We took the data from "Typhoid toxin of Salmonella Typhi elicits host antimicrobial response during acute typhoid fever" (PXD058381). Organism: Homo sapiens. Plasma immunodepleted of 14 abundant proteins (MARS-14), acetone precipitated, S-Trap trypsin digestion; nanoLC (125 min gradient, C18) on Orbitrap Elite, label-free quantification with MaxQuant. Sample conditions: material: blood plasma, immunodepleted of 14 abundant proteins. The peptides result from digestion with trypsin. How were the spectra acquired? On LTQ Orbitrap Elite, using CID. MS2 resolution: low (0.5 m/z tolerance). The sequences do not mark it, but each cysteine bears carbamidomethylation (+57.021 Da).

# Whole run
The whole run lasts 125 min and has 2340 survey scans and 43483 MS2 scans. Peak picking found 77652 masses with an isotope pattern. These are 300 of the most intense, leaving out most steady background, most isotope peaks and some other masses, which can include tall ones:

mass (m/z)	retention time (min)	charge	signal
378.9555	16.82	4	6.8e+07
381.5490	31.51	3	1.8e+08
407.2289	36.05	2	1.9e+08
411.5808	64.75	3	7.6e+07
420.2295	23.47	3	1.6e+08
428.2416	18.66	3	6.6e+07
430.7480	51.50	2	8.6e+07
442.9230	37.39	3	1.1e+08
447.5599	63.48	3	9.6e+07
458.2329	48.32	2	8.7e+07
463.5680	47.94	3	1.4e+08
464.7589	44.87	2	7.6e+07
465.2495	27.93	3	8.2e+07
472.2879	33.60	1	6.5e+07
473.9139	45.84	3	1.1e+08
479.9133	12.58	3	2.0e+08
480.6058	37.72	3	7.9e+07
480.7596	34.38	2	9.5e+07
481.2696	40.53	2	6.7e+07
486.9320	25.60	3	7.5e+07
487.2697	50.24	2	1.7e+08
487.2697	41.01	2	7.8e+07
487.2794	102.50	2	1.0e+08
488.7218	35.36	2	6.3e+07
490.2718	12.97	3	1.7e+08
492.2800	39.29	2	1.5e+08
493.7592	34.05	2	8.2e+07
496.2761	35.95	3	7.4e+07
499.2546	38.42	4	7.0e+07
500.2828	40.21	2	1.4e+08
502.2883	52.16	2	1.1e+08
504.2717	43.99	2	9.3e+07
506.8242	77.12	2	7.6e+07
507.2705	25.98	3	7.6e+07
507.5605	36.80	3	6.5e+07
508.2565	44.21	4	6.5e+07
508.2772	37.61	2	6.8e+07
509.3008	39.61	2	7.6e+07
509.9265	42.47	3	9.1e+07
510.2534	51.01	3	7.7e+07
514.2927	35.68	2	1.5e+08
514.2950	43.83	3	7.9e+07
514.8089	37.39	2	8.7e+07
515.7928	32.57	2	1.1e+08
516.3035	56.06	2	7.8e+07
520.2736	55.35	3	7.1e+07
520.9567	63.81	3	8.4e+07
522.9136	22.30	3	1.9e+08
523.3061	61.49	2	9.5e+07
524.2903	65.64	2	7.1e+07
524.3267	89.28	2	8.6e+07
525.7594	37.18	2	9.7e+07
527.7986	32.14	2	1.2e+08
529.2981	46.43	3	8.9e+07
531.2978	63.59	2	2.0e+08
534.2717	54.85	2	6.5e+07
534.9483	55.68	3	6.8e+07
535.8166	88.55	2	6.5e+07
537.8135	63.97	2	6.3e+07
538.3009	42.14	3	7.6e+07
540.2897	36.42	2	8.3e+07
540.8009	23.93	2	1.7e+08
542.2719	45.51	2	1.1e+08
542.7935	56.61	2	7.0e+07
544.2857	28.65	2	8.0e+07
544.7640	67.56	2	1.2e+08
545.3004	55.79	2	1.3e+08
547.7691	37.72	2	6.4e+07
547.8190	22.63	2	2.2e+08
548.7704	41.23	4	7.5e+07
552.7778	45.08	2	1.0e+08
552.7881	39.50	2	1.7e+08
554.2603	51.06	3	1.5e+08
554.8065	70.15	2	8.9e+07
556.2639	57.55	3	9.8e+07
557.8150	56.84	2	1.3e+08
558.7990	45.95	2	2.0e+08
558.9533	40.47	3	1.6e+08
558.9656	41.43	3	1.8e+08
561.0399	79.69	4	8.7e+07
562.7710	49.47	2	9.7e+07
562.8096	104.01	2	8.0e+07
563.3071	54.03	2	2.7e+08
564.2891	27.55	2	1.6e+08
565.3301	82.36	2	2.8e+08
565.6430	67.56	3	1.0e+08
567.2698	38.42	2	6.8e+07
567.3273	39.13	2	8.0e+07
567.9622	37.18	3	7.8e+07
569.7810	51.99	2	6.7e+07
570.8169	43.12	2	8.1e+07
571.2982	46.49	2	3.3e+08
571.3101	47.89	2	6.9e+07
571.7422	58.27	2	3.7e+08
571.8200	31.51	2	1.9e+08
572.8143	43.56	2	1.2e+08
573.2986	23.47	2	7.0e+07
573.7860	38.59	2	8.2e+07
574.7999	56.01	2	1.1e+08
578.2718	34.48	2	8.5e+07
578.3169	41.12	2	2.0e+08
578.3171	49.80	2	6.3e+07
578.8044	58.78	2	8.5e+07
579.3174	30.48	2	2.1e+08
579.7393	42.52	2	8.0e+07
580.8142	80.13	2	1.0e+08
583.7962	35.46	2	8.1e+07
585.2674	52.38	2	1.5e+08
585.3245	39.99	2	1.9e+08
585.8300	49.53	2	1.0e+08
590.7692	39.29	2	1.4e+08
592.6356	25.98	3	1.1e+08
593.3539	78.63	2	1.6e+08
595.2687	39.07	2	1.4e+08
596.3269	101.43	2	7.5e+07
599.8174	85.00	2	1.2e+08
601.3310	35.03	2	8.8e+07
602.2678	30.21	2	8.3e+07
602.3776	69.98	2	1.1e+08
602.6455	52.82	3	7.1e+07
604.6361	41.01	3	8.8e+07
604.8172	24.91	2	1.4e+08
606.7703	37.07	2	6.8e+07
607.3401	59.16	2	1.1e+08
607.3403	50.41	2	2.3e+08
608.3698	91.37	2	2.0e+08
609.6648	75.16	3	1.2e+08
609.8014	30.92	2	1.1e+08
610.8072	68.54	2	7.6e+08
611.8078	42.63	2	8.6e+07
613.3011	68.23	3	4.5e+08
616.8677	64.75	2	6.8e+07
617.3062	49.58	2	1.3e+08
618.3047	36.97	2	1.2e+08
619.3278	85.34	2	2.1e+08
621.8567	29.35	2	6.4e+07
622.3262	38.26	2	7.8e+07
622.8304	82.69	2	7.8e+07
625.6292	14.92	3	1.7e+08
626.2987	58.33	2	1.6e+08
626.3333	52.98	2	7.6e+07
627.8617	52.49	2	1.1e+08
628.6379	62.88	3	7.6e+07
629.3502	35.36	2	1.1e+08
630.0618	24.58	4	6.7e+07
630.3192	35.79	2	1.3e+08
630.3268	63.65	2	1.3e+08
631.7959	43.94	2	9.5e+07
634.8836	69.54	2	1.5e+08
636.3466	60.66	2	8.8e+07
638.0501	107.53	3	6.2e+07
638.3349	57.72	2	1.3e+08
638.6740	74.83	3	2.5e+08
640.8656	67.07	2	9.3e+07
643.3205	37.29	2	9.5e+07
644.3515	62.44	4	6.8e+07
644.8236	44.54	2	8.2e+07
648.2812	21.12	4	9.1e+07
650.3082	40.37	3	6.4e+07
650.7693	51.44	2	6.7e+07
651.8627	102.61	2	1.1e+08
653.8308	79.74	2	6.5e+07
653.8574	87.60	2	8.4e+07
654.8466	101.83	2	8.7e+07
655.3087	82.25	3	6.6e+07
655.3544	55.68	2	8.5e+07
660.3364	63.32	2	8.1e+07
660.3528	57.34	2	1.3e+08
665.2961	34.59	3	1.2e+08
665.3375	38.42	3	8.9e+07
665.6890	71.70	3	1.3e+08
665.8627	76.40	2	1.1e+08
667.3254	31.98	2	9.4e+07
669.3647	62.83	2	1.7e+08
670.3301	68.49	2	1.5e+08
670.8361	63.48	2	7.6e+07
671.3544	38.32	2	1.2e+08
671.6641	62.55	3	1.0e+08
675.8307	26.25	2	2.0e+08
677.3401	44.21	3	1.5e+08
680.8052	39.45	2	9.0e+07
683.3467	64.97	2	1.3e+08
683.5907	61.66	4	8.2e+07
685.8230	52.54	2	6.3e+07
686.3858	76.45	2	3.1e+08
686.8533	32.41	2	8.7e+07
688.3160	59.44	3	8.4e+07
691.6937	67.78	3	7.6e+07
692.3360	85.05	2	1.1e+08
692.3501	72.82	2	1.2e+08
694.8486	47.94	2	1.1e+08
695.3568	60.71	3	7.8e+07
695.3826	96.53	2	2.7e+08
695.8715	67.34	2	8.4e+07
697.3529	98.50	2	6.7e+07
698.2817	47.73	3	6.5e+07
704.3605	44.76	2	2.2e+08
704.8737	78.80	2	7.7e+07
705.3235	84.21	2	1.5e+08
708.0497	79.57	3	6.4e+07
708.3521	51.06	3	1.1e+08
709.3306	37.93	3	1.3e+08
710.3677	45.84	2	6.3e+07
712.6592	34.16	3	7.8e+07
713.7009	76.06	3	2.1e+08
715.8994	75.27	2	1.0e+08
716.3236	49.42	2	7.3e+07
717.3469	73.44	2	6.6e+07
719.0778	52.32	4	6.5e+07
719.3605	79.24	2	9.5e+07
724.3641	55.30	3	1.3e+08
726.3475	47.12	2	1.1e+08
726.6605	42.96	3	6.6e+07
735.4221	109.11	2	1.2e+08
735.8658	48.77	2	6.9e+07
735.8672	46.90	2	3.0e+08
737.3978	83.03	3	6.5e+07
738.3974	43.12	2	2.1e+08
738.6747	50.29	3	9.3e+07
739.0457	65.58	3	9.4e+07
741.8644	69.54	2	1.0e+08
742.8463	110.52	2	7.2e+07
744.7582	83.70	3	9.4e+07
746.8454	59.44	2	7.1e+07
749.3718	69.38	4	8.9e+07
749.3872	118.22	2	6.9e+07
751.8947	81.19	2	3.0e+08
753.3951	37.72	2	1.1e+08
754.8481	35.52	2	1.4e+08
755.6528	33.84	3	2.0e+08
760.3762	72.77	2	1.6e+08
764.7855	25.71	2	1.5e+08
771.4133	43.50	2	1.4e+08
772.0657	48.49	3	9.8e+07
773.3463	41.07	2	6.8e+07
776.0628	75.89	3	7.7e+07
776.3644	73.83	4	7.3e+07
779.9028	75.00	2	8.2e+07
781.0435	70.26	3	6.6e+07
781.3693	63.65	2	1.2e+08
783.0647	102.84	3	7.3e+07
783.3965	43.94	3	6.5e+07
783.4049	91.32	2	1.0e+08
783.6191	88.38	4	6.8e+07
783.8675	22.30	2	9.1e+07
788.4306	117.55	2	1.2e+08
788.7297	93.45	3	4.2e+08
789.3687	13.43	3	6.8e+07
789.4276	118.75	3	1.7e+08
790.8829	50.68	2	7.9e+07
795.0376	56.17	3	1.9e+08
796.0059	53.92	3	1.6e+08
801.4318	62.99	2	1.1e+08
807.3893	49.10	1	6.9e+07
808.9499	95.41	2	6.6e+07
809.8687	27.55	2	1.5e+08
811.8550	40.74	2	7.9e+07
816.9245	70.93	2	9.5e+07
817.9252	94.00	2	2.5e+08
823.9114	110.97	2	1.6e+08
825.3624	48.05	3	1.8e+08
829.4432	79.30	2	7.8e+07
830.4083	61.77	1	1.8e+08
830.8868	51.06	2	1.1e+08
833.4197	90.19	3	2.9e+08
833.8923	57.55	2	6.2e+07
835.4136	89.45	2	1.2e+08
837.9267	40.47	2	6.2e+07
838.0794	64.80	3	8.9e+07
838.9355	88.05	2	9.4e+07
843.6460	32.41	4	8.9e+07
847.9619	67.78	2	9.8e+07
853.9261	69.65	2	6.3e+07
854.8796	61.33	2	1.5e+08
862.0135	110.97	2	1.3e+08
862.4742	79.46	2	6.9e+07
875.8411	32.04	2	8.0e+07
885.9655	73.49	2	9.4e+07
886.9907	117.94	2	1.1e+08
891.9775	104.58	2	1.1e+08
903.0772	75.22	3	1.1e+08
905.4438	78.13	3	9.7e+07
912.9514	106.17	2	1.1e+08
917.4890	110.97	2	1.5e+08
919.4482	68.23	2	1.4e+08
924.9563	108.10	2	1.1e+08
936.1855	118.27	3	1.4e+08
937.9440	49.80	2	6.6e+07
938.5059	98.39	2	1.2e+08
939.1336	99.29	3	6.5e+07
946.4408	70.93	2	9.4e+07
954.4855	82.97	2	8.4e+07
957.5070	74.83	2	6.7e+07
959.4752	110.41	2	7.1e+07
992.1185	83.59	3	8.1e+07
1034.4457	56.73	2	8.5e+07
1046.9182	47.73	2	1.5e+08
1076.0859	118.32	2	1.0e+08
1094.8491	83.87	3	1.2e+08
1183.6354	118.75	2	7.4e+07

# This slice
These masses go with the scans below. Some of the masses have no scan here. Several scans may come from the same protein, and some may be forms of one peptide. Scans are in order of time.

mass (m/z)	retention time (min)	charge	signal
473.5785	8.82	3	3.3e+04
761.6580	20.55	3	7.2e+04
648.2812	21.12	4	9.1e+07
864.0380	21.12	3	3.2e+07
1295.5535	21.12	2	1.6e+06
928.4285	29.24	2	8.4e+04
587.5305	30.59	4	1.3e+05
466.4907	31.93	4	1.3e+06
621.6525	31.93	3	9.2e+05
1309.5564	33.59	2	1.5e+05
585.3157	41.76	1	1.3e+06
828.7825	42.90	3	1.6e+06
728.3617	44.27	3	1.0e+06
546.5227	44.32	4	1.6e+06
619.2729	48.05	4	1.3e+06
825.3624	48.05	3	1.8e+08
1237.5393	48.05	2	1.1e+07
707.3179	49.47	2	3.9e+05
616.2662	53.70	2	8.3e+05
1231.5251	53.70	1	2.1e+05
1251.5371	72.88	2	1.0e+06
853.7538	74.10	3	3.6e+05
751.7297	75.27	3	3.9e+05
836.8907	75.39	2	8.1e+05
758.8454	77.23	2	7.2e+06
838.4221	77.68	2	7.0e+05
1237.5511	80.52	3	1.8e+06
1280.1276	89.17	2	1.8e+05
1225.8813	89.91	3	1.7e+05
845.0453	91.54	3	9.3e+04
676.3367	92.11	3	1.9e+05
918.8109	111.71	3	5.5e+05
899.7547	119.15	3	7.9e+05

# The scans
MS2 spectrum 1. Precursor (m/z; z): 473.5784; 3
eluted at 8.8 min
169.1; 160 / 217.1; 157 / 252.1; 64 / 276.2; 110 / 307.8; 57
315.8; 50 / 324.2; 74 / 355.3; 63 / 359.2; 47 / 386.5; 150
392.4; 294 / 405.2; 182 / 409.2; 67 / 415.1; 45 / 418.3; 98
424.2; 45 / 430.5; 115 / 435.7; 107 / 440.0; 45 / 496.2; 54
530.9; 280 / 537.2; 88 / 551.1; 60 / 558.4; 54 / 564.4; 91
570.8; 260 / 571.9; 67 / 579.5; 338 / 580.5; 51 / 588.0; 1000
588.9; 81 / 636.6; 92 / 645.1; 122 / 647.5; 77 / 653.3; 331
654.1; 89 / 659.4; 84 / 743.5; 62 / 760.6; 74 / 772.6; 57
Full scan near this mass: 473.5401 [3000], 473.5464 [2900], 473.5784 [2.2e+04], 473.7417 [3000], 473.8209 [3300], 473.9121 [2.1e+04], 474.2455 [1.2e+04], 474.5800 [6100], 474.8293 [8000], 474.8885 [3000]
Suggested sequence: LMNHYINKETR
P(correct): 99%
Protein: Protein Z-dependent protease inhibitor (SERPINA10, Q9UK55)
Ions assigned: {"y9(2+)": 588.0, "y10(2+)": 653.3, "y9(3+)": 392.4, "y8(2+)": 530.9, "y3": 405.2, "a2": 217.1, "y2": 276.2, "b5": 659.4, "y5": 647.5, "y5(2+)": 324.2, "y6": 760.6, "b6": 772.6, "b4": 496.2, "b3": 359.2}

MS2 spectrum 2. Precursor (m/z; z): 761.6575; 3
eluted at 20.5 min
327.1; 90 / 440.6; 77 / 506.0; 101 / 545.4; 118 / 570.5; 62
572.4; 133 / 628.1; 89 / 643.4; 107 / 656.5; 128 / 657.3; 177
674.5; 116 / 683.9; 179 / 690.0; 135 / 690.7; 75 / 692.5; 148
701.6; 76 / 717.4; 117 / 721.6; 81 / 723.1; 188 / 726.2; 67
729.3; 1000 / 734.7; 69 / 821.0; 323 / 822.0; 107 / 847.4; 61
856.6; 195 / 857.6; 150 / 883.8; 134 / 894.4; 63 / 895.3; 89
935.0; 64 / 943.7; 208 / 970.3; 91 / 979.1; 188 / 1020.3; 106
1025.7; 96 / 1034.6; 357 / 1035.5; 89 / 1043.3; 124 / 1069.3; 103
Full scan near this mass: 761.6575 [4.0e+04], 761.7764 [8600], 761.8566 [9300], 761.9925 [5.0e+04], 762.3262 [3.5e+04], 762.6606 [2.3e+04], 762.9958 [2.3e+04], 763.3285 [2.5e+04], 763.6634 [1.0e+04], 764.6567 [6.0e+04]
Suggested sequence: VVQAPKEEEEDEQEAS[Phospho]EEK
P(correct): 90%
Protein: Protein Z-dependent protease inhibitor (SERPINA10, Q9UK55)
Ions assigned: {"parent-98(3+)": 729.3, "b14(2+)": 821.0, "y15(2+)": 943.7, "b15(2+)": 856.6, "y16(2+)": 979.1, "b12(2+)": 692.5, "y4": 572.4, "y17(2+)": 1043.3, "y5-98": 545.4, "y12-98(2+)": 717.4, "y5": 643.4, "b18-98(2+)": 1020.3, "b18(2+)": 1069.3, "b9(2+)": 506.0, "b3": 327.1, "y14(2+)": 895.3, "b11(2+)": 628.1, "y11(2+)": 701.6, "y15-98(2+)": 894.4, "b10(2+)": 570.5, "b15-18(2+)": 847.4}

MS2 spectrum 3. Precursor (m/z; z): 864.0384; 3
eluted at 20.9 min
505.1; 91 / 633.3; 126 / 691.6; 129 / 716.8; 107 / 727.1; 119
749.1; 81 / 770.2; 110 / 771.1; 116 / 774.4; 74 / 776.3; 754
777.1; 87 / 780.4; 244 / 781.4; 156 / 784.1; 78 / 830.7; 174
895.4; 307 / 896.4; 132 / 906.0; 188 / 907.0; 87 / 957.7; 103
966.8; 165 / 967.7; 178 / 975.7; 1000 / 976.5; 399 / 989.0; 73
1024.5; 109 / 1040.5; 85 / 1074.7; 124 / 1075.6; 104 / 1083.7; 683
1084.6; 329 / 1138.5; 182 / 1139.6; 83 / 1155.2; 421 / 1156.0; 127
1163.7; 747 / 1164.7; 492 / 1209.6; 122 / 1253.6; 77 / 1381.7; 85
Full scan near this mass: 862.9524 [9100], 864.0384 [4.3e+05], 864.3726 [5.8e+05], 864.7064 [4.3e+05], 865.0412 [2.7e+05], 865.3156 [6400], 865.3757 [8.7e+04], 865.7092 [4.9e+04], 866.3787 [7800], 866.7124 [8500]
Suggested sequence: TYCSEPEKVDKDNEDFQESNR
P(correct): 99%
Protein: Ceruloplasmin (CP, P00450)
Ions assigned: {"y16(2+)": 975.7, "y19(3+)": 776.3, "y19(2+)": 1163.7, "y18(2+)": 1083.7, "y7": 895.4, "y6": 780.4, "b15(2+)": 906.0, "y9": 1138.5, "y20(3+)": 830.7, "y6 isotope": 781.4, "y7 isotope": 896.4, "y11(2+)": 691.6, "y5": 633.3, "y18-18(2+)": 1074.7, "b10": 1209.6, "b12(2+)": 727.1, "y8": 1024.5, "y4": 505.1, "y17(2+)": 1040.5, "y11": 1381.7, "y9 isotope": 1139.6, "y12(2+)": 749.1, "b13(2+)": 784.1, "y10": 1253.6}

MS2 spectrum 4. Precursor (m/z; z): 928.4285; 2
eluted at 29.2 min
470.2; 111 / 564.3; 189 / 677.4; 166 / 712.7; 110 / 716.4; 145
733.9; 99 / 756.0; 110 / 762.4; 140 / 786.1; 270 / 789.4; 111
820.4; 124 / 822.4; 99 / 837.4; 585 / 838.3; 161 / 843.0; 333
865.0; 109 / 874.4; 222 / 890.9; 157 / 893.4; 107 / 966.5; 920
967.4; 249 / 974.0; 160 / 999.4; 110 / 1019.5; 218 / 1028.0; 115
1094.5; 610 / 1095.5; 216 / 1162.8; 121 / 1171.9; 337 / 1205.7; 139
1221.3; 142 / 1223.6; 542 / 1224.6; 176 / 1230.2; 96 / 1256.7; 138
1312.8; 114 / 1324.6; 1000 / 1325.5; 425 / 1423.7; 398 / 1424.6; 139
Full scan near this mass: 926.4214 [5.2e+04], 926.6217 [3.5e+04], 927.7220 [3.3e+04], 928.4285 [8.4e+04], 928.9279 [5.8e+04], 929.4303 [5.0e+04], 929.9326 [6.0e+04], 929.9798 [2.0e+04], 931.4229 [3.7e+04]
Suggested sequence: GNNFVTEKECLQTCR
P(correct): 99%
Protein: Protein AMBP (AMBP, P02760)
Ions assigned: {"y10": 1324.6, "y7": 966.5, "y8": 1094.5, "y6": 837.4, "y9": 1223.6, "y10 isotope": 1325.5, "y11": 1423.7, "y13(2+)": 843.0, "y12(2+)": 786.1, "y7 isotope": 967.4, "b9": 1019.5, "y8 isotope": 1095.5, "y4": 564.3, "y9 isotope": 1224.6, "y5": 677.4, "y6 isotope": 838.3, "y14-18(2+)": 890.9, "b7": 762.4, "y11 isotope": 1424.6, "y6-17": 820.4}

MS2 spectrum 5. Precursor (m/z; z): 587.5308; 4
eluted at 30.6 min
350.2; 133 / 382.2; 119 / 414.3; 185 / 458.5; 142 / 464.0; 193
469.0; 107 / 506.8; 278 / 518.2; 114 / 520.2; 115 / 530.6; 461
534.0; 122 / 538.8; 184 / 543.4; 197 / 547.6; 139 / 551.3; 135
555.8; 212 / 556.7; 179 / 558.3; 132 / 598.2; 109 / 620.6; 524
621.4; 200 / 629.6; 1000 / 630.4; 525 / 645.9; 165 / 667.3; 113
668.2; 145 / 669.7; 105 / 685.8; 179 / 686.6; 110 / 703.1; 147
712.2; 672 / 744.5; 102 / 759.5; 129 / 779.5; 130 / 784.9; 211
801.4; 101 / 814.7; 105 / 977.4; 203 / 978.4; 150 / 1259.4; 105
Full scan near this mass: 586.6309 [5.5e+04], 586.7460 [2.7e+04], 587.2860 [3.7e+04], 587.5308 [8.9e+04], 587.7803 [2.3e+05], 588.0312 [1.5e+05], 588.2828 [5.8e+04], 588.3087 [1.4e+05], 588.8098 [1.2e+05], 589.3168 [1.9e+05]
Suggested sequence: VNKDDEEFIESN[Deamidated]KMHAINGR
P(correct): 65%
Also possible: VNKDDEEFIESNKMHAIN[Deamidated]GR (25%)
Positional isomers that this scan does not fully resolve.
Protein: Ceruloplasmin (CP, P00450)
Ions assigned, assuming the first: {"y11(2+)": 629.6, "y18(3+)": 712.2, "y11-18(2+)": 620.6, "y5": 530.6, "y13(3+)": 506.8, "b8": 977.4, "y8(2+)": 464.0, "y12(2+)": 685.8, "b8 isotope": 978.4, "b17(3+)": 668.2, "y13(2+)": 759.5, "y6": 667.3, "y17(3+)": 669.7}

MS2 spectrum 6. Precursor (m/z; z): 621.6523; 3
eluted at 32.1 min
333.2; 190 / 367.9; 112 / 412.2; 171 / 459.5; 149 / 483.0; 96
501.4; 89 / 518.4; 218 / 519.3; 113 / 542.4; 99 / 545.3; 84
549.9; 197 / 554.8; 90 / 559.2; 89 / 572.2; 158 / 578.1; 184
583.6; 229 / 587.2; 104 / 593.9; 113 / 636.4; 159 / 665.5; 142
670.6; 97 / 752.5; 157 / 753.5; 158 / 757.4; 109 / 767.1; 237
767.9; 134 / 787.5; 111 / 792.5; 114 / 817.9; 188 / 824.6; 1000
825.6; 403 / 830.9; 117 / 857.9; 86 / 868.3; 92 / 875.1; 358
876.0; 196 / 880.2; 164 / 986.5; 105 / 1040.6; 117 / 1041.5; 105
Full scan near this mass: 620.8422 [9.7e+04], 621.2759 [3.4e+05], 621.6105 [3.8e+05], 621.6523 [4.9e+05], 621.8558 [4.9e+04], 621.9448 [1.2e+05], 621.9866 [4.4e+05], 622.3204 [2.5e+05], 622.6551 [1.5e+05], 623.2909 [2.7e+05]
Suggested sequence: LVYREYTDASFTNRK
P(correct): 99%
Protein: Ceruloplasmin (CP, P00450)
Ions assigned: {"b6": 824.6, "b6 isotope": 825.6, "y14(2+)": 875.1, "y4": 518.4, "y5(2+)": 333.2, "y7(2+)": 412.2, "y6": 752.5, "y5": 665.5, "b8": 1040.6}

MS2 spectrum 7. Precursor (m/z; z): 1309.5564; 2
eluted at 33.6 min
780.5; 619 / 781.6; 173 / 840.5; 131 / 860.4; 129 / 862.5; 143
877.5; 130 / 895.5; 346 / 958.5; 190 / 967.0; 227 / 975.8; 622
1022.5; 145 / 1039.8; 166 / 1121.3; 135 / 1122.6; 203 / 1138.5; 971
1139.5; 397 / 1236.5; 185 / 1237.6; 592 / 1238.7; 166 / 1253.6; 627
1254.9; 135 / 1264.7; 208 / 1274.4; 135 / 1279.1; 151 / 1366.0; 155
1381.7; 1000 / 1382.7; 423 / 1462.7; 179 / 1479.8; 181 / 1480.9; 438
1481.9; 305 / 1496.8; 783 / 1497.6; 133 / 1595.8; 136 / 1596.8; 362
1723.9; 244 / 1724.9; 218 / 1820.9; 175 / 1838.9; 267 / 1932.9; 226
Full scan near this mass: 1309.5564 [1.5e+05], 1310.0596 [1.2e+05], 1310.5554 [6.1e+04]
Compared with scan 3, this peptide measures about 28.00 Da heavier. The peaks in common include that scan's y6, y7, y9, y10, y11 and y16(2+). Shifted by that mass: that scan's b10 to 1237.6.
Suggested sequence: [Formyl]-TYCSEPEKVDKDNEDFQESNR
P(correct): 80%
Also possible: TYCS[Formyl]EPEKVDKDNEDFQESNR (5%); none of these (15%)
Positional isomers that this scan does not fully resolve.
Protein: Ceruloplasmin (CP, P00450)
Ions assigned, assuming the first: {"y11": 1381.7, "y9": 1138.5, "y12": 1496.8, "y10": 1253.6, "y16(2+)": 975.8, "y6": 780.5, "b10": 1237.6, "b12": 1480.9, "y11 isotope": 1382.7, "y9 isotope": 1139.5, "y7": 895.5, "b12 isotope": 1481.9, "b15": 1838.9, "y14": 1723.9, "y16-17": 1932.9, "y14 isotope": 1724.9, "b9": 1122.6, "y12-17": 1479.8, "b12-18": 1462.7, "y6 isotope": 781.6, "b10 isotope": 1238.7, "y14(2+) or b14(2+)": 862.5, "y13": 1595.8, "y12 isotope": 1497.6, "y7-18 or b7-18": 877.5}

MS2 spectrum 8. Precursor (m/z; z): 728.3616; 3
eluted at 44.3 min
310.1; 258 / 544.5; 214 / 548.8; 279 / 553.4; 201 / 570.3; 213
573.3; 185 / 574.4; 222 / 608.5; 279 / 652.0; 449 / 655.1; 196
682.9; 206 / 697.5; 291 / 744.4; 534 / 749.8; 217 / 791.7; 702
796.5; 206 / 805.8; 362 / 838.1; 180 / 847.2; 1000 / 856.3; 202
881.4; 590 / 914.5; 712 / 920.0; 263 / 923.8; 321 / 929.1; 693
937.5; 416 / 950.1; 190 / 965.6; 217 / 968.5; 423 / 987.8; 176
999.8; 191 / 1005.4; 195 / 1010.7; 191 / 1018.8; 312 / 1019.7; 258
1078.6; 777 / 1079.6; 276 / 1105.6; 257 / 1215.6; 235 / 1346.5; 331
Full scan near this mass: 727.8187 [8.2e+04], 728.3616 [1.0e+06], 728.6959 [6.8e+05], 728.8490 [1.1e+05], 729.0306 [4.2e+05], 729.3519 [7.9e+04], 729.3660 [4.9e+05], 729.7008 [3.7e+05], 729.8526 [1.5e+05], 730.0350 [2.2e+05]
Suggested sequence: [Formyl]-NLASRPYTFHSHGITYYK
P(correct): 90%
Protein: Ceruloplasmin (CP, P00450)
Ions assigned: {"b9": 1078.6, "b8-17": 914.5, "y15(2+)": 929.1, "y7": 881.4, "y6": 744.4, "b11(2+)": 652.0, "y8": 968.5, "b16(2+)": 937.5, "b14(2+)": 805.8, "b17(2+)": 1018.8, "b10(2+)": 608.5, "b9 isotope": 1079.6, "y15-18(2+)": 920.0, "y2": 310.1, "y9": 1105.6, "b10": 1215.6, "y4": 574.4, "y9-18(2+)": 544.5, "b5": 570.3, "b14-18(2+)": 796.5, "b15(2+)": 856.3, "y9(2+)": 553.4}

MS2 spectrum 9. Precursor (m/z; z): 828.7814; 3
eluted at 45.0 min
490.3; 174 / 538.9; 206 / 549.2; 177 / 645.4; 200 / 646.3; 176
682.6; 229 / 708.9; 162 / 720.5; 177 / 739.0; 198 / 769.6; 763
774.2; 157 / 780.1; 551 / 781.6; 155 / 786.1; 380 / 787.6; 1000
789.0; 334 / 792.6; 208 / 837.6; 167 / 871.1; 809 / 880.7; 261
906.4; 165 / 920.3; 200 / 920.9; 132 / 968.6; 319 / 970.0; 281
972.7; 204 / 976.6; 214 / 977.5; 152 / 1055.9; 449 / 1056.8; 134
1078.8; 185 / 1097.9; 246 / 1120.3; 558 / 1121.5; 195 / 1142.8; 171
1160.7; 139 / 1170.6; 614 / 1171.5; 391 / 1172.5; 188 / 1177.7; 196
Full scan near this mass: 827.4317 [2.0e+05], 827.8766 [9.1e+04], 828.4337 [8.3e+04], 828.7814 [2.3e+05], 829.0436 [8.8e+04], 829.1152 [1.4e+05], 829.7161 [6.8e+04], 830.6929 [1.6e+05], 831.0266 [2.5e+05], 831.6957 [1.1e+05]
Suggested sequence: KAEEEHLGILGPQLHADVGDKVK isolated at M+1
P(correct): 85%
Also possible: none of these (15%)
Protein: Ceruloplasmin (CP, P00450)
Ions assigned: {"b22(3+)": 780.1, "b20(2+)": 1055.9, "y22(3+)": 786.1, "y9": 968.6, "y17(2+)": 880.7, "y13(2+)": 682.6, "b17(2+)": 920.3, "y6": 645.4, "y14(2+)": 739.0, "b11": 1177.7, "y21(2+)": 1142.8, "b7": 837.6}

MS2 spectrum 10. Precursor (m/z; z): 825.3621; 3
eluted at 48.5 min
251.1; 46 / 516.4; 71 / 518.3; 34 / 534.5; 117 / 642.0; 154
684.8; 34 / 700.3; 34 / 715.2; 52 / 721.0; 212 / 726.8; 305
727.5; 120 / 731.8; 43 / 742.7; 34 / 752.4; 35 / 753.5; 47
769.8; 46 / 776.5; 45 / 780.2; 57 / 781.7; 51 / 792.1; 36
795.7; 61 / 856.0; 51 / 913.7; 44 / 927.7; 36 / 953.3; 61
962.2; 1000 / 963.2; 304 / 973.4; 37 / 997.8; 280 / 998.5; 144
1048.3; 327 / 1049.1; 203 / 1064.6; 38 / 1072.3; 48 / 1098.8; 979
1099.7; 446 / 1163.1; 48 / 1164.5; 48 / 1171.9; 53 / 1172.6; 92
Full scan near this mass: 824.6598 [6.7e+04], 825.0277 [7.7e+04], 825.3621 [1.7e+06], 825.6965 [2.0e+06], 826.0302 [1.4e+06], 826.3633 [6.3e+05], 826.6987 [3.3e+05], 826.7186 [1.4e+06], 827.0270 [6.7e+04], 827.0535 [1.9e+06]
Suggested sequence: MFTTAPDQVDKEDEDFQESNK
P(correct): 99%
Protein: Ceruloplasmin (CP, P00450)
Ions assigned: {"y16(2+)": 962.2, "y19(2+)": 1098.8, "y18(2+)": 1048.3, "y17(2+)": 997.8, "y16(3+)": 642.0, "y20(2+)": 1171.9, "y14(2+)": 856.0, "y20-18(2+)": 1163.1, "b20(2+)": 1164.5, "a2": 251.1, "y15(2+)": 913.7, "b9-18": 973.4, "y13(2+)": 792.1, "y6": 752.4, "y11(2+)": 684.8}

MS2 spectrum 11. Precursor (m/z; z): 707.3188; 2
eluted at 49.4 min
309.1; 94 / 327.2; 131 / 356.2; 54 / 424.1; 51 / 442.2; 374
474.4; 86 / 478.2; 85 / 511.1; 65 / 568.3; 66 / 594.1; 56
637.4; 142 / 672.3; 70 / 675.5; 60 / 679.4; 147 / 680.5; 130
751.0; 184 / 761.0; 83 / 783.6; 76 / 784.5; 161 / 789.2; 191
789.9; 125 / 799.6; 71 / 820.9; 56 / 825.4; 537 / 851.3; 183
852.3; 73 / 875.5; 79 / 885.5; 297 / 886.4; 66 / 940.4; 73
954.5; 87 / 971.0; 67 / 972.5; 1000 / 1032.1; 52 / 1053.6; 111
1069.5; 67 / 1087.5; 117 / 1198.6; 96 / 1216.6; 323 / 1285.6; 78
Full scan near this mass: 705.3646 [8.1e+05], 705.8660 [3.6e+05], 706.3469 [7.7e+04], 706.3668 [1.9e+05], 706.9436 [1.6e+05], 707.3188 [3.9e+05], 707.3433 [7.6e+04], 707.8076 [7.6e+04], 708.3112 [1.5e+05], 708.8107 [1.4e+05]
Suggested sequence: QS[Dehydrated]EDSTFYLGER
P(correct): 45%
Also possible: QSE[Dehydrated]DSTFYLGER (20%); QSED[Dehydrated]STFYLGER (20%)
Positional isomers that this scan does not fully resolve.
Protein: Ceruloplasmin (CP, P00450)
Ions assigned, assuming the first: {"y8": 972.5, "b4": 442.2, "y10": 1216.6, "y7": 885.5, "y6": 784.5, "y5": 637.4, "b3": 327.2, "y9": 1087.5, "b9": 1053.6, "y10-18": 1198.6, "b3-18": 309.1, "y8-18": 954.5, "y4": 474.4, "y11": 1285.6, "b8": 940.4, "y9-18": 1069.5, "y7 isotope": 886.4, "b5-18": 511.1, "b4-18": 424.1}

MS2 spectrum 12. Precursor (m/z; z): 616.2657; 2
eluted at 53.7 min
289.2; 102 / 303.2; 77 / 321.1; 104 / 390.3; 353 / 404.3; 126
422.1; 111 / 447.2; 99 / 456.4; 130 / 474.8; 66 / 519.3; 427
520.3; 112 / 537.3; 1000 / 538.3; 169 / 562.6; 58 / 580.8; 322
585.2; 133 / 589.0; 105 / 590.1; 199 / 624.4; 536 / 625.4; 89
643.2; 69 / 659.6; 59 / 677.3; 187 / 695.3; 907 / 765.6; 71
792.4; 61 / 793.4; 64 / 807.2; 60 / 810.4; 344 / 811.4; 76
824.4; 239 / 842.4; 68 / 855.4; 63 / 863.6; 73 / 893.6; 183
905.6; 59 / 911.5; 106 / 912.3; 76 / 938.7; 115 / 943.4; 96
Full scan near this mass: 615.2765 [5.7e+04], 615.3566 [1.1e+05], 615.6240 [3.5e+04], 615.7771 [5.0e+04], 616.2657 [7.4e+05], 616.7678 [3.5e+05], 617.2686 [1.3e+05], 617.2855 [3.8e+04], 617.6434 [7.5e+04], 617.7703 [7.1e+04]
Suggested sequence: [Formyl]-EYTDASFTNR
P(correct): 90%
Protein: Ceruloplasmin (CP, P00450)
Ions assigned: {"y4 or b4": 537.3, "y6 or b6": 695.3, "y5": 624.4, "b4-18 or y4-18": 519.3, "y3": 390.3, "y7": 810.4, "b7-18": 824.4, "b6-18": 677.3, "y8(2+)": 456.4, "b3-18": 404.3, "b3": 422.1, "y8": 911.5, "b2": 321.1, "y2": 289.2, "y8-18(2+)": 447.2, "b8": 943.4, "y5 isotope": 625.4, "b2-18": 303.2, "y7 isotope": 811.4, "y8 isotope": 912.3, "b7": 842.4, "y7-17": 793.4, "y7-18": 792.4}

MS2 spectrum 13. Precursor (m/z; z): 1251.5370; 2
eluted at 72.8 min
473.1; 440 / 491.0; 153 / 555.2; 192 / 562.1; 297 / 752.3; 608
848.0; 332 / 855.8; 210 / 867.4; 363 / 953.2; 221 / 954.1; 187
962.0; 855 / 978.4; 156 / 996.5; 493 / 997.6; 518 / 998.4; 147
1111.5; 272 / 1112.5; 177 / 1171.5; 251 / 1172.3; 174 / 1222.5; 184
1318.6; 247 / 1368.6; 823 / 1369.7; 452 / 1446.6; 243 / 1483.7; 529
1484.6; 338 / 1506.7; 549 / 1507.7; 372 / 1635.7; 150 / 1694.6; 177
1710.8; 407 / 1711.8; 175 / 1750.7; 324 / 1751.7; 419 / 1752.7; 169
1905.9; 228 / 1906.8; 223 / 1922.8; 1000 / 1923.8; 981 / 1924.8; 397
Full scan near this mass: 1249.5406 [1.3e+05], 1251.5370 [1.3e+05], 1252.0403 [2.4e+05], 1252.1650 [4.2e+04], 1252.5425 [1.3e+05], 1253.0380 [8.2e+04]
Compared with scan 10, the neutral mass is about 27.99 Da heavier. Recurring here: that scan's y6, y14(2+), y16(2+) and y17(2+).
Suggested sequence: [Formyl]-MFTTAPDQVDKEDEDFQESNK
P(correct): 55%
Also possible: MFTT[Formyl]APDQVDKEDEDFQESNK (20%); MFT[Formyl]TAPDQVDKEDEDFQESNK (15%)
Positional isomers that this scan does not fully resolve.
Protein: Ceruloplasmin (CP, P00450)
Ions assigned, assuming the first: {"y16": 1922.8, "y16 isotope": 1923.8, "y16(2+)": 962.0, "y11": 1368.6, "y6": 752.3, "b13": 1506.7, "y12": 1483.7, "y17(2+)": 997.6, "y8": 996.5, "y11 isotope": 1369.7, "b15 isotope": 1751.7, "y14": 1710.8, "b13 isotope": 1507.7, "y7": 867.4, "y12 isotope": 1484.6, "b15": 1750.7, "b5-18": 562.1, "y9": 1111.5, "y16-17": 1905.9, "y16-17 isotope": 1906.8, "y16-18(2+)": 953.2, "y14(2+)": 855.8, "y10-18": 1222.5, "y9 isotope": 1112.5, "y14 isotope": 1711.8, "y8-18": 978.4, "b14": 1635.7}

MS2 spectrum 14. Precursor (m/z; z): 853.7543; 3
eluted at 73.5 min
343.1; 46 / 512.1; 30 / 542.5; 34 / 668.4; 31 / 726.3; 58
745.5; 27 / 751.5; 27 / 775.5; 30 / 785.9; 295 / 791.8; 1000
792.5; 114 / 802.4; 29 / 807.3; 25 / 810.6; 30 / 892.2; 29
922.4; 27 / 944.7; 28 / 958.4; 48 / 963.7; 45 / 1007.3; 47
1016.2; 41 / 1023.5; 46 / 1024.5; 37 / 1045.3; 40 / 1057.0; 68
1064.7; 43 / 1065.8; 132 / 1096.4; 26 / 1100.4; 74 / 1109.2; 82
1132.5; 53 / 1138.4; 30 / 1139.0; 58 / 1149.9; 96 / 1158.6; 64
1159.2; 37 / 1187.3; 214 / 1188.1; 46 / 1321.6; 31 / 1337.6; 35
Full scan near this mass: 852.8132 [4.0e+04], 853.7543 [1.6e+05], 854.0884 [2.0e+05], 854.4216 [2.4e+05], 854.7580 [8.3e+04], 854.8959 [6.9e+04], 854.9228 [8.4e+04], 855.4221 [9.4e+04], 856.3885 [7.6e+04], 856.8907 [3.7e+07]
Suggested sequence: SVPPS[Formyl]ASHVAPTETFTYEWTVPK
P(correct): 10%
Also possible: SVPPSAS[Formyl]HVAPTETFTYEWTVPK (10%); [Formyl]-SVPPSASHVAPTETFTYEWTVPK (5%); none of these (75%)
Positional isomers that this scan does not fully resolve.
Protein: Ceruloplasmin (CP, P00450), if the peptide is right
Ions assigned, assuming the first: {"y21(3+)": 791.8, "y21-18(3+)": 785.9, "y21(2+)": 1187.3, "b21-18(2+) or b21-17(2+)": 1149.9, "b20(2+)": 1109.2, "b21(2+)": 1158.6, "y3": 343.1, "y8": 1023.5, "y8 isotope": 1024.5, "y7": 922.4, "y12(2+)": 751.5}

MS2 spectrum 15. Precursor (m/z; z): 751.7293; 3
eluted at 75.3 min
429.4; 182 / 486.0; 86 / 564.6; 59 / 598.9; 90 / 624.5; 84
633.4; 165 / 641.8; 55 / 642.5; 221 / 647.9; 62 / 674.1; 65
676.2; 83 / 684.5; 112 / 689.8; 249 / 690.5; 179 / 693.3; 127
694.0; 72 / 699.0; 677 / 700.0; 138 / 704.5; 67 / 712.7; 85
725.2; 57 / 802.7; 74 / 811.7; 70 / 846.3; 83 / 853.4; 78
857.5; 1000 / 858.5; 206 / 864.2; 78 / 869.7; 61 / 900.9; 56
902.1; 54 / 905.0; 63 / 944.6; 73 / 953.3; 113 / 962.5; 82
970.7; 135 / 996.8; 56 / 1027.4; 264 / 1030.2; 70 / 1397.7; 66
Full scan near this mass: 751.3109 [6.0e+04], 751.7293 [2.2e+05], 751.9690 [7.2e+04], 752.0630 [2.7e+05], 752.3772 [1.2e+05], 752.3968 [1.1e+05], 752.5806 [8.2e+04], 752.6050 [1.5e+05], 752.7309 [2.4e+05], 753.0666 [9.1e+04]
Suggested sequence: AVDLYMLFNSELALVNRER
P(correct): 90%
Protein: Dynein axonemal heavy chain 2 (DNAH2, Q9P225)
Ions assigned: {"y7": 857.5, "b12(2+)": 699.0, "b12-18(2+)": 689.8, "b11(2+)": 642.5, "y7 isotope": 858.5, "y7(2+)": 429.4, "b11-18(2+)": 633.4, "y8": 970.7, "b6": 693.3, "b8": 953.3, "y8(2+)": 486.0, "y14(2+)": 846.3}

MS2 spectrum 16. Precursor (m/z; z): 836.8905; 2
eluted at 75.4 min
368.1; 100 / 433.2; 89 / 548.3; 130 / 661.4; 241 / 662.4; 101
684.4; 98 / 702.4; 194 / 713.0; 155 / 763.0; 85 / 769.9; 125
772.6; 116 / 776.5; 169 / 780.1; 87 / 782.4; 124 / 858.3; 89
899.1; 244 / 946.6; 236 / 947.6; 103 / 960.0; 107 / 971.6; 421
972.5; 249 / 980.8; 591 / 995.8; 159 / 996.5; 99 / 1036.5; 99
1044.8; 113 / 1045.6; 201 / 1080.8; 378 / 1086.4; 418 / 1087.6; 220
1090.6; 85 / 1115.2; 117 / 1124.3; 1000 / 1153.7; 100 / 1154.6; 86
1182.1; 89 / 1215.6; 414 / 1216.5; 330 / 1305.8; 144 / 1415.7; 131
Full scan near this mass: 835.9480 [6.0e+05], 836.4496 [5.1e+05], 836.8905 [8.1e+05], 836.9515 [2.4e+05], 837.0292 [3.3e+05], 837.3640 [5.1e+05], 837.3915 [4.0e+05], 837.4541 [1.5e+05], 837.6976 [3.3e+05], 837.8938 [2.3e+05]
Suggested sequence: [Formyl]-KTSLEDFYLDEER
P(correct): 50%
Also possible: KT[Formyl]SLEDFYLDEER (25%); KTS[Formyl]LEDFYLDEER (5%); none of these (20%)
Positional isomers that this scan does not fully resolve.
Protein: Pigment epithelium-derived factor (SERPINF1, P36955)
Ions assigned, assuming the first: {"y7": 971.6, "y8": 1086.4, "y9": 1215.6, "y9 isotope": 1216.5, "y7 isotope": 972.5, "y5": 661.4, "y8 isotope": 1087.6, "b6": 702.4, "y11": 1415.7, "y4": 548.3, "y5 isotope": 662.4, "b6-18": 684.4, "y3": 433.2}

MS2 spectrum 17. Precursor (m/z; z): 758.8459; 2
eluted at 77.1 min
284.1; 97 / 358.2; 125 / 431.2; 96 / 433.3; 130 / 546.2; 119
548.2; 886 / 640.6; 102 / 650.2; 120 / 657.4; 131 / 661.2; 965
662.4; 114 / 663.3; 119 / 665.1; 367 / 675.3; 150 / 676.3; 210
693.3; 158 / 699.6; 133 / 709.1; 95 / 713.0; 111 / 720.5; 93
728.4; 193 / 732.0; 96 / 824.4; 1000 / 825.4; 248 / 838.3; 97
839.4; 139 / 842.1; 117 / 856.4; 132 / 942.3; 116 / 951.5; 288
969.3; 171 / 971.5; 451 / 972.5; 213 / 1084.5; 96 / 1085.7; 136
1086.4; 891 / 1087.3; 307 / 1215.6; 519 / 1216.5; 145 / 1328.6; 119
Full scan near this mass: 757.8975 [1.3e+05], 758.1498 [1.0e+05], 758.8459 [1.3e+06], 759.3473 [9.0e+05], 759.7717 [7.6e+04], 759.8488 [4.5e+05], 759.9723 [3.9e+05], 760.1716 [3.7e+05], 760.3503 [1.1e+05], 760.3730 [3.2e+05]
Suggested sequence: TSLEDFYLDEER
P(correct): 99%
Protein: Pigment epithelium-derived factor (SERPINF1, P36955)
Ions assigned: {"y6": 824.4, "y5": 661.2, "y8": 1086.4, "y4": 548.2, "y9": 1215.6, "y7": 971.5, "y10(2+)": 665.1, "y8 isotope": 1087.3, "b8-18": 951.5, "y6 isotope": 825.4, "y7 isotope": 972.5, "b8": 969.3, "b6": 693.3, "b6-18": 675.3, "y9 isotope": 1216.5, "b7": 856.4, "y3": 433.3, "b5": 546.2, "y10": 1328.6, "y5 isotope": 662.4, "b7-18": 838.3, "b3-18": 284.1, "b4": 431.2, "b9": 1084.5}

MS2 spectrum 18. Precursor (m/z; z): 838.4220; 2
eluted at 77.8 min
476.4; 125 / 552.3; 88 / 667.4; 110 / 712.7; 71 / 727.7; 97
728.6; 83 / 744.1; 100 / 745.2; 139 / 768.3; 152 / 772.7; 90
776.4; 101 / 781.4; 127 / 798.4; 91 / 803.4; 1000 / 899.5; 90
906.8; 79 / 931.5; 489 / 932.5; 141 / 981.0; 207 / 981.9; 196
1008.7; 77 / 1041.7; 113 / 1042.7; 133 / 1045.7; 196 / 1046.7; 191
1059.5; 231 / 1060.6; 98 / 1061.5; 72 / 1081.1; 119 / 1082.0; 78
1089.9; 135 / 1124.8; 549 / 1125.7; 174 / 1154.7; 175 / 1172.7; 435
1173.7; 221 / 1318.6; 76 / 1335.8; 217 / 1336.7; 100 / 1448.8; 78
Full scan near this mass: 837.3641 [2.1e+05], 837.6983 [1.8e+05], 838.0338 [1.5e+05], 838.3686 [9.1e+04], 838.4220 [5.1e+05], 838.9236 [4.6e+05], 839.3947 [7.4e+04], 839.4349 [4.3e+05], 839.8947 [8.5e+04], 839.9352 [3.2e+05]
Suggested sequence: [Formyl]-KALYLQYTDETFR
P(correct): 85%
Also possible: none of these (15%)
Protein: Ceruloplasmin (CP, P00450)
Ions assigned: {"b9": 1124.8, "y7": 931.5, "y9": 1172.7, "y8": 1059.5, "y9 isotope": 1173.7, "y10": 1335.8, "b9 isotope": 1125.7, "y6": 768.3, "y7 isotope": 932.5, "a4": 476.4, "y5": 667.4, "y8 isotope": 1060.6, "y4": 552.3, "y11": 1448.8, "y10-17": 1318.6}

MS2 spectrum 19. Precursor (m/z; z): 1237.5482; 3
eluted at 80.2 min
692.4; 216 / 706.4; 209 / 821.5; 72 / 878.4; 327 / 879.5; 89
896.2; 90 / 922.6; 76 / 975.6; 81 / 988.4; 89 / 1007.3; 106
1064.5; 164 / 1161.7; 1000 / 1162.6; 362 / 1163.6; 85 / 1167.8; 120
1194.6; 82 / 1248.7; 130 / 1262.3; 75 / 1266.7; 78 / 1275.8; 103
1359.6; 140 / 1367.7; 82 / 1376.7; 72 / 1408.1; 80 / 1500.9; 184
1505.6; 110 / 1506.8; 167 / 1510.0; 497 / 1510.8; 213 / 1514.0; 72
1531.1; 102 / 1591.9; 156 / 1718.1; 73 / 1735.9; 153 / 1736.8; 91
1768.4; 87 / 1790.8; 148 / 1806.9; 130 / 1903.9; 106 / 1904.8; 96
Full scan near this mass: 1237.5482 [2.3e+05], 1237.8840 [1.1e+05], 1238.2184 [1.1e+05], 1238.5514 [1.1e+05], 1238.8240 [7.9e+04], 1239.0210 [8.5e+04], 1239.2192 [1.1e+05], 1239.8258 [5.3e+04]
Suggested sequence: ADDKVYPGEQYTYM[Oxidation]LLATEEQSPGEGDGNCVTR isolated at M+1
P(correct): 20%
Also possible: ADDKVYPGEQ[Deamidated]YTYM[Oxidation]LLATEEQSPGEGDGNCVTR (15%); none of these (65%)
Protein: Ceruloplasmin (CP, P00450), if the peptide is right
Ions assigned, assuming the first: {"y11": 1161.7, "y27(2+)": 1510.0, "y11 isotope": 1162.6, "y8": 878.4, "b6": 692.4, "y6": 706.4, "y27-18(2+)": 1500.9, "y10": 1064.5, "y16": 1735.9, "b15": 1790.8, "y17": 1806.9, "y12": 1248.7, "b20(2+)": 1167.8, "y14": 1505.6, "y9": 1007.3, "b16": 1903.9, "b28(2+)": 1531.1, "b16 isotope": 1904.8, "y16 isotope": 1736.8, "b15(2+)": 896.2, "y8 isotope": 879.5, "b17(2+)": 988.4, "b32(2+)": 1768.4, "b12": 1367.7, "b9": 975.6, "b25-18(2+) or b25-17(2+)": 1408.1, "b11": 1266.7, "b31(2+)": 1718.1, "y13": 1376.7, "y7": 821.5}

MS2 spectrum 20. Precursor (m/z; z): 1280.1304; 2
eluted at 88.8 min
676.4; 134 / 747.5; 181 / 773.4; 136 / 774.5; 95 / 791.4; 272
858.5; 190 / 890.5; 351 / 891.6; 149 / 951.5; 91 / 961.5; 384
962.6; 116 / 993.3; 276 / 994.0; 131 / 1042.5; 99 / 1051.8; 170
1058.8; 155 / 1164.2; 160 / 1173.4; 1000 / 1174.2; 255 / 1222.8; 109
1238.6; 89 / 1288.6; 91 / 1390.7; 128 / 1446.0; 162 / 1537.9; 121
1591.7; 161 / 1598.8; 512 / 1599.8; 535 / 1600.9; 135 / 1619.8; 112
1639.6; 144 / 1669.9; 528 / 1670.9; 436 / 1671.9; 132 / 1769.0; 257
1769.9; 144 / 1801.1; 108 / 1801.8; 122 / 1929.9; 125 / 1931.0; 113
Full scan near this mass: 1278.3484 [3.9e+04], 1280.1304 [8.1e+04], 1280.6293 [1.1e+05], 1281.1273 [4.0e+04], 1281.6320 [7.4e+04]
Suggested sequence: [Formyl]-SVPPSASHVAPTETFTYEWTVPK
P(correct): 30%
Also possible: S[Formyl]VPPSASHVAPTETFTYEWTVPK (10%); none of these (60%)
Positional isomers that this scan does not fully resolve.
Protein: Ceruloplasmin (CP, P00450), if the peptide is right
Ions assigned, assuming the first: {"y21(2+)": 1173.4, "y13 isotope": 1599.8, "y14": 1669.9, "y13": 1598.8, "y14 isotope": 1670.9, "b10": 961.5, "b9": 890.5, "b8": 791.4, "y15": 1769.0, "y21-18(2+)": 1164.2, "b19(2+) or b11": 1058.8, "b9 isotope": 891.6, "y15 isotope": 1769.9, "b8-18": 773.4, "b18": 1929.9, "b10 isotope": 962.6, "b18 isotope": 1931.0, "b16-18": 1619.8, "y22(2+)": 1222.8, "b13": 1288.6}

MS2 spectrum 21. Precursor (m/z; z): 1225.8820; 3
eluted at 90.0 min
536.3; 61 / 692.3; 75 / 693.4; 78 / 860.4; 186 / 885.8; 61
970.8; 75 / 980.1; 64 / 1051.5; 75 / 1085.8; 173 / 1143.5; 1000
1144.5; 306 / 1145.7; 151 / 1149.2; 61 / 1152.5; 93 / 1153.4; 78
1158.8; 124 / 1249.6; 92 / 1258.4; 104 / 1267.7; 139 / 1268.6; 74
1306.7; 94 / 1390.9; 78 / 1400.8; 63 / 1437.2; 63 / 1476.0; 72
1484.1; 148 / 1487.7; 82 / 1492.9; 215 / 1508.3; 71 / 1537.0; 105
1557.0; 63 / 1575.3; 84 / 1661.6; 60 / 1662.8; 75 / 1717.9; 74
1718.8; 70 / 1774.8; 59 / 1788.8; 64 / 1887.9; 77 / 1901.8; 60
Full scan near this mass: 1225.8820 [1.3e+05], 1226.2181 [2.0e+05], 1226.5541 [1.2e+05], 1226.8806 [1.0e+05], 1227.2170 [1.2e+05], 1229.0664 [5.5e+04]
Suggested sequence: ADDKVYPGEQYTYMLLATEEQSPGEGD[Dehydrated]GNCVTR
P(correct): 25%
Also possible: ADDKVYPGEQYTYMLLATEEQSPGEGDGNCVT[Dehydrated]R (15%); none of these (60%)
Positional isomers that this scan does not fully resolve.
Protein: Ceruloplasmin (CP, P00450), if the peptide is right
Ions assigned, assuming the first: {"y11": 1143.5, "y11 isotope": 1144.5, "y27(2+)": 1492.9, "y8": 860.4, "y27-17(2+) or y27-18(2+)": 1484.1, "b22-18(2+)": 1258.4, "b23-18(2+)": 1306.7, "b11-17": 1249.6, "y14": 1487.7, "b16": 1887.9, "b6": 692.3, "b14 isotope": 1662.8, "y16": 1717.9, "y16 isotope": 1718.8, "y17": 1788.8, "b17(2+)": 980.1, "b26(2+)": 1437.2, "y17-18(2+)": 885.8, "y18": 1901.8, "b14": 1661.6, "b15": 1774.8}

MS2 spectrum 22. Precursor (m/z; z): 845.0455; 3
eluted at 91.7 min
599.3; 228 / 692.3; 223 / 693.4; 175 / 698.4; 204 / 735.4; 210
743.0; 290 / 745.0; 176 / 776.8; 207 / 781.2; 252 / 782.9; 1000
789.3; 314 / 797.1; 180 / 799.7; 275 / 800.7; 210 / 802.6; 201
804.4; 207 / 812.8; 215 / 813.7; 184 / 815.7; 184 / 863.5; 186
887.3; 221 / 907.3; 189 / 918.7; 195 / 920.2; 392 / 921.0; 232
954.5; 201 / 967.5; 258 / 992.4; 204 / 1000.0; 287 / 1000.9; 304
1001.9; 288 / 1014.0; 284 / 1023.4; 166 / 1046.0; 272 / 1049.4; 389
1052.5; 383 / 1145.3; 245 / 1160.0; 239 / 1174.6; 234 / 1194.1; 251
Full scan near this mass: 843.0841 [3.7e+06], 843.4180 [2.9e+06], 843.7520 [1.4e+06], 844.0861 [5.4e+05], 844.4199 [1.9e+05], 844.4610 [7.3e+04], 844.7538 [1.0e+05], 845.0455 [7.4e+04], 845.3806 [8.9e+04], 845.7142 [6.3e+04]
Suggested sequence: SGAGTEDSACIPWAYYS[Formyl]TVDQVK
P(correct): 25%
Also possible: SGAGTEDSACIPWAYYST[Formyl]VDQVK (10%); none of these (65%)
Positional isomers that this scan does not fully resolve.
Protein: Ceruloplasmin (CP, P00450), if the peptide is right
Ions assigned, assuming the first: {"b11": 1049.4, "y12(2+)": 743.0, "y13(2+)": 799.7, "y8": 967.5, "b22(2+)": 1194.1, "y20(2+)": 1160.0, "y7": 804.4}

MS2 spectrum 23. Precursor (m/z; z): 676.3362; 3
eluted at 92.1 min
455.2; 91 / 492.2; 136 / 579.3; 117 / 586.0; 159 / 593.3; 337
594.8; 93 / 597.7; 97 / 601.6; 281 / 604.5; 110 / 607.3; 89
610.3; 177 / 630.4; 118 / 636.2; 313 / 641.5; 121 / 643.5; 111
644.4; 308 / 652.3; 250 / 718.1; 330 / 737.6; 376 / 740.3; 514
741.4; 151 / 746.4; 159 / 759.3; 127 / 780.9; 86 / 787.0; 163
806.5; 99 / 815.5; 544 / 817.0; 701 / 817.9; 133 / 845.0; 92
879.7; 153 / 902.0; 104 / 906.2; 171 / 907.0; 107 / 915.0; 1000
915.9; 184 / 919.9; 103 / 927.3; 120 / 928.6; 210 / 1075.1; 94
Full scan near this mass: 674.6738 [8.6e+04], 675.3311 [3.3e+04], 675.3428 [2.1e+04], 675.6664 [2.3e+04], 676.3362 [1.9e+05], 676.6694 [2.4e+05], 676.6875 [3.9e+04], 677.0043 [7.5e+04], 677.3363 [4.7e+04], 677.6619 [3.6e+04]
Suggested sequence: VVAQGVGIPEDSIFTMADR, carrying a sodium ion in place of a proton (+21.982 Da) at an undetermined site
P(correct): 90%
Protein: Protein AMBP (AMBP, P02760)
Ions assigned: {"y17(2+)": 915.0, "y15(2+)": 815.5, "y6": 740.3, "y13(2+)": 737.6, "y5": 593.3, "b14(2+)": 718.1, "b13(2+)": 644.4, "y11(2+)": 652.3, "y14(2+)": 787.0, "y16(2+)": 879.7, "y6 isotope": 741.4, "y4": 492.2, "b18(2+)": 927.3, "b5": 455.2}

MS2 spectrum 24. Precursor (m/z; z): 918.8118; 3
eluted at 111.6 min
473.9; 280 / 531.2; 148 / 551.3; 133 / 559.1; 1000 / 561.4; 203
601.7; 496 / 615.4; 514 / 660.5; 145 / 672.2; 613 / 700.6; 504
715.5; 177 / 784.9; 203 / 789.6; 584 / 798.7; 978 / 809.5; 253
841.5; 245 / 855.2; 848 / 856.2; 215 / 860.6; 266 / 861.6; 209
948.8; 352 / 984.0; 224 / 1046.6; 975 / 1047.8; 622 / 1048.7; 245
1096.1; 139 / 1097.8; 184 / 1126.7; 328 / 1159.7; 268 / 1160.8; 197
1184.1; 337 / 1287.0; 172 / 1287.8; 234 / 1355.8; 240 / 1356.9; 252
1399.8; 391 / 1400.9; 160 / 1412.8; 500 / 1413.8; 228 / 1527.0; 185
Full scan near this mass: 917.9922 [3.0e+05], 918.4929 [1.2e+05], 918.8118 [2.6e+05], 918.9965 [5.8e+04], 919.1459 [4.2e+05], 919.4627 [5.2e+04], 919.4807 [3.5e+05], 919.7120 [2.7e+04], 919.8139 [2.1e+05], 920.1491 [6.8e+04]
Suggested sequence: ERGPE[Dehydrated]EEHLGILGPVIWAEVGDTIR
P(correct): 25%
Also possible: E[Dehydrated]RGPEEEHLGILGPVIWAEVGDTIR (25%); ERGPEE[Dehydrated]EHLGILGPVIWAEVGDTIR (20%); ERGPEEE[Dehydrated]HLGILGPVIWAEVGDTIR (20%)
Positional isomers that this scan does not fully resolve.
Protein: Ceruloplasmin (CP, P00450)
Ions assigned, assuming the first: {"b10(2+)": 559.1, "b15(2+)": 798.7, "y9": 1046.6, "b16(2+)": 855.2, "y9 isotope": 1047.8, "b12(2+)": 672.2, "b11(2+)": 615.4, "b13(2+)": 700.6, "y13": 1412.8, "b13": 1399.8, "b22(2+)": 1184.1, "b8(2+)": 473.9, "y10": 1159.7, "y8": 860.6, "b7": 809.5, "y12 isotope": 1356.9, "y12": 1355.8, "y13 isotope": 1413.8, "b18(2+)": 984.0, "y5": 561.4, "y10 isotope": 1160.8, "b20(2+)": 1097.8, "b13 isotope": 1400.9, "y6": 660.5, "b5": 551.3}

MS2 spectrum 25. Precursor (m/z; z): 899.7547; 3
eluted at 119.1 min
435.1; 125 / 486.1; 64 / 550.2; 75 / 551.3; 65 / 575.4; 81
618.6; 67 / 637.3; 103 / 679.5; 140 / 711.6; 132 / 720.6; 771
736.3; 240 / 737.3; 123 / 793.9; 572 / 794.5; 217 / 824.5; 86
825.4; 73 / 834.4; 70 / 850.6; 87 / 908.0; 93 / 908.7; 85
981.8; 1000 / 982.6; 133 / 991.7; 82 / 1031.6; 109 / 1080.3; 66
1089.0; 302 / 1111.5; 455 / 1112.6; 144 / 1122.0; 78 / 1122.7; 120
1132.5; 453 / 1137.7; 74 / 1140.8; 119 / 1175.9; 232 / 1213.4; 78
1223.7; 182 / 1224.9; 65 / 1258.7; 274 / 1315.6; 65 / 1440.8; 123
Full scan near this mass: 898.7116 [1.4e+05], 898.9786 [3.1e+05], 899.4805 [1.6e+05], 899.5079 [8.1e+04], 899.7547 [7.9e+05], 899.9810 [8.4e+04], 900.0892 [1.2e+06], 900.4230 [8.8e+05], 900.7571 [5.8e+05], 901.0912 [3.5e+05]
Suggested sequence: [Formyl]-GVYSSDVFDIFPGTYQTLEMFPR
P(correct): 85%
Also possible: none of these (15%)
Protein: Ceruloplasmin (CP, P00450)
Ions assigned: {"y16(2+)": 981.8, "y12(2+)": 720.6, "y13(2+)": 793.9, "b10": 1111.5, "y19(2+)": 1132.5, "y18(2+)": 1089.0, "b7": 736.3, "y20(2+)": 1175.9, "b10 isotope": 1112.6, "y5": 679.5, "b4": 435.1, "b7 isotope": 737.3, "b6": 637.3, "y15(2+)": 908.0, "y14(2+)": 850.6, "y4": 550.2}

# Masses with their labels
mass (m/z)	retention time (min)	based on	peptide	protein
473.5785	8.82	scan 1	LMNHYINKETR	SERPINA10
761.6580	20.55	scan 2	VVQAPKEEEEDEQEAS[Phospho]EEK	SERPINA10
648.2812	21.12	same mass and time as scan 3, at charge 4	TYCSEPEKVDKDNEDFQESNR	CP
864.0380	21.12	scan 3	TYCSEPEKVDKDNEDFQESNR	CP
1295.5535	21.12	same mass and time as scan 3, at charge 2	TYCSEPEKVDKDNEDFQESNR	CP
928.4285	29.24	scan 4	GNNFVTEKECLQTCR	AMBP
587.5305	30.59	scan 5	VNKDDEEFIESN[Deamidated]KMHAINGR (site uncertain)	CP
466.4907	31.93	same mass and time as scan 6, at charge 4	LVYREYTDASFTNRK	CP
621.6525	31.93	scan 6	LVYREYTDASFTNRK	CP
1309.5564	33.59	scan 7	[Formyl]-TYCSEPEKVDKDNEDFQESNR (site uncertain)	CP
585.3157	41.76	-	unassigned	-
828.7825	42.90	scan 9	KAEEEHLGILGPQLHADVGDKVK isolated at M+1	CP
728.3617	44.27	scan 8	[Formyl]-NLASRPYTFHSHGITYYK	CP
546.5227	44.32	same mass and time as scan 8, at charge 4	[Formyl]-NLASRPYTFHSHGITYYK	CP
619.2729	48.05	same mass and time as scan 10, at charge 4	MFTTAPDQVDKEDEDFQESNK	CP
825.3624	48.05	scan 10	MFTTAPDQVDKEDEDFQESNK	CP
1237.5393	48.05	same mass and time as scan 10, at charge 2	MFTTAPDQVDKEDEDFQESNK	CP
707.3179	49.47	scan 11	QS[Dehydrated]EDSTFYLGER (site uncertain)	CP
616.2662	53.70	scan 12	[Formyl]-EYTDASFTNR	CP
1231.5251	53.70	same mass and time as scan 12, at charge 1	[Formyl]-EYTDASFTNR	CP
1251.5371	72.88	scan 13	[Formyl]-MFTTAPDQVDKEDEDFQESNK (site uncertain)	CP
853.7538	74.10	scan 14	SVPPS[Formyl]ASHVAPTETFTYEWTVPK (only a guess)	CP, if the peptide is right
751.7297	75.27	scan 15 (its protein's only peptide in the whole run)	AVDLYMLFNSELALVNRER	DNAH2 (rests on one peptide)
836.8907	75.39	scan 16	[Formyl]-KTSLEDFYLDEER (site uncertain)	SERPINF1
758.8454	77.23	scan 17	TSLEDFYLDEER	SERPINF1
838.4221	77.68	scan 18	[Formyl]-KALYLQYTDETFR	CP
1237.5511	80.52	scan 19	ADDKVYPGEQYTYM[Oxidation]LLATEEQSPGEGDGNCVTR isolated at M+1 (only a guess)	CP, if the peptide is right
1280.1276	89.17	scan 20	[Formyl]-SVPPSASHVAPTETFTYEWTVPK (only a guess)	CP, if the peptide is right
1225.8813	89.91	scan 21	ADDKVYPGEQYTYMLLATEEQSPGEGD[Dehydrated]GNCVTR (only a guess)	CP, if the peptide is right
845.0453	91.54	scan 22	SGAGTEDSACIPWAYYS[Formyl]TVDQVK (only a guess)	CP, if the peptide is right
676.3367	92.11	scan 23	VVAQGVGIPEDSIFTMADR plus a sodium ion in place of a proton (+21.982 Da), site not determined	AMBP
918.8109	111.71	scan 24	ERGPE[Dehydrated]EEHLGILGPVIWAEVGDTIR (site uncertain)	CP
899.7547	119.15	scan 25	[Formyl]-GVYSSDVFDIFPGTYQTLEMFPR	CP

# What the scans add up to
- Scans 1 and 2: 2 peptides of Protein Z-dependent protease inhibitor (SERPINA10, Q9UK55). These scans cover residues 41-59 and 204-214 of its 444 residues.
- Scans 3, 5, 6, 7, 8, 9, 10, 11, 12, 13, 18, 24 and 25: 11 peptides of Ceruloplasmin (CP, P00450). These scans cover residues 69-81, 111-128, 238-258, 423-462, 599-619, 721-732, 799-821, 945-964 and 1009-1031 of its 1065 residues. Scans 14, 19, 20, 21 and 22 may belong here too.
- Scans 4 and 23: 2 peptides of Protein AMBP (AMBP, P02760). These scans cover residues 167-185 and 268-282 of its 352 residues.
- Scans 16 and 17: 2 peptides of Pigment epithelium-derived factor (SERPINF1, P36955). These scans cover residues 225-237 of its 418 residues.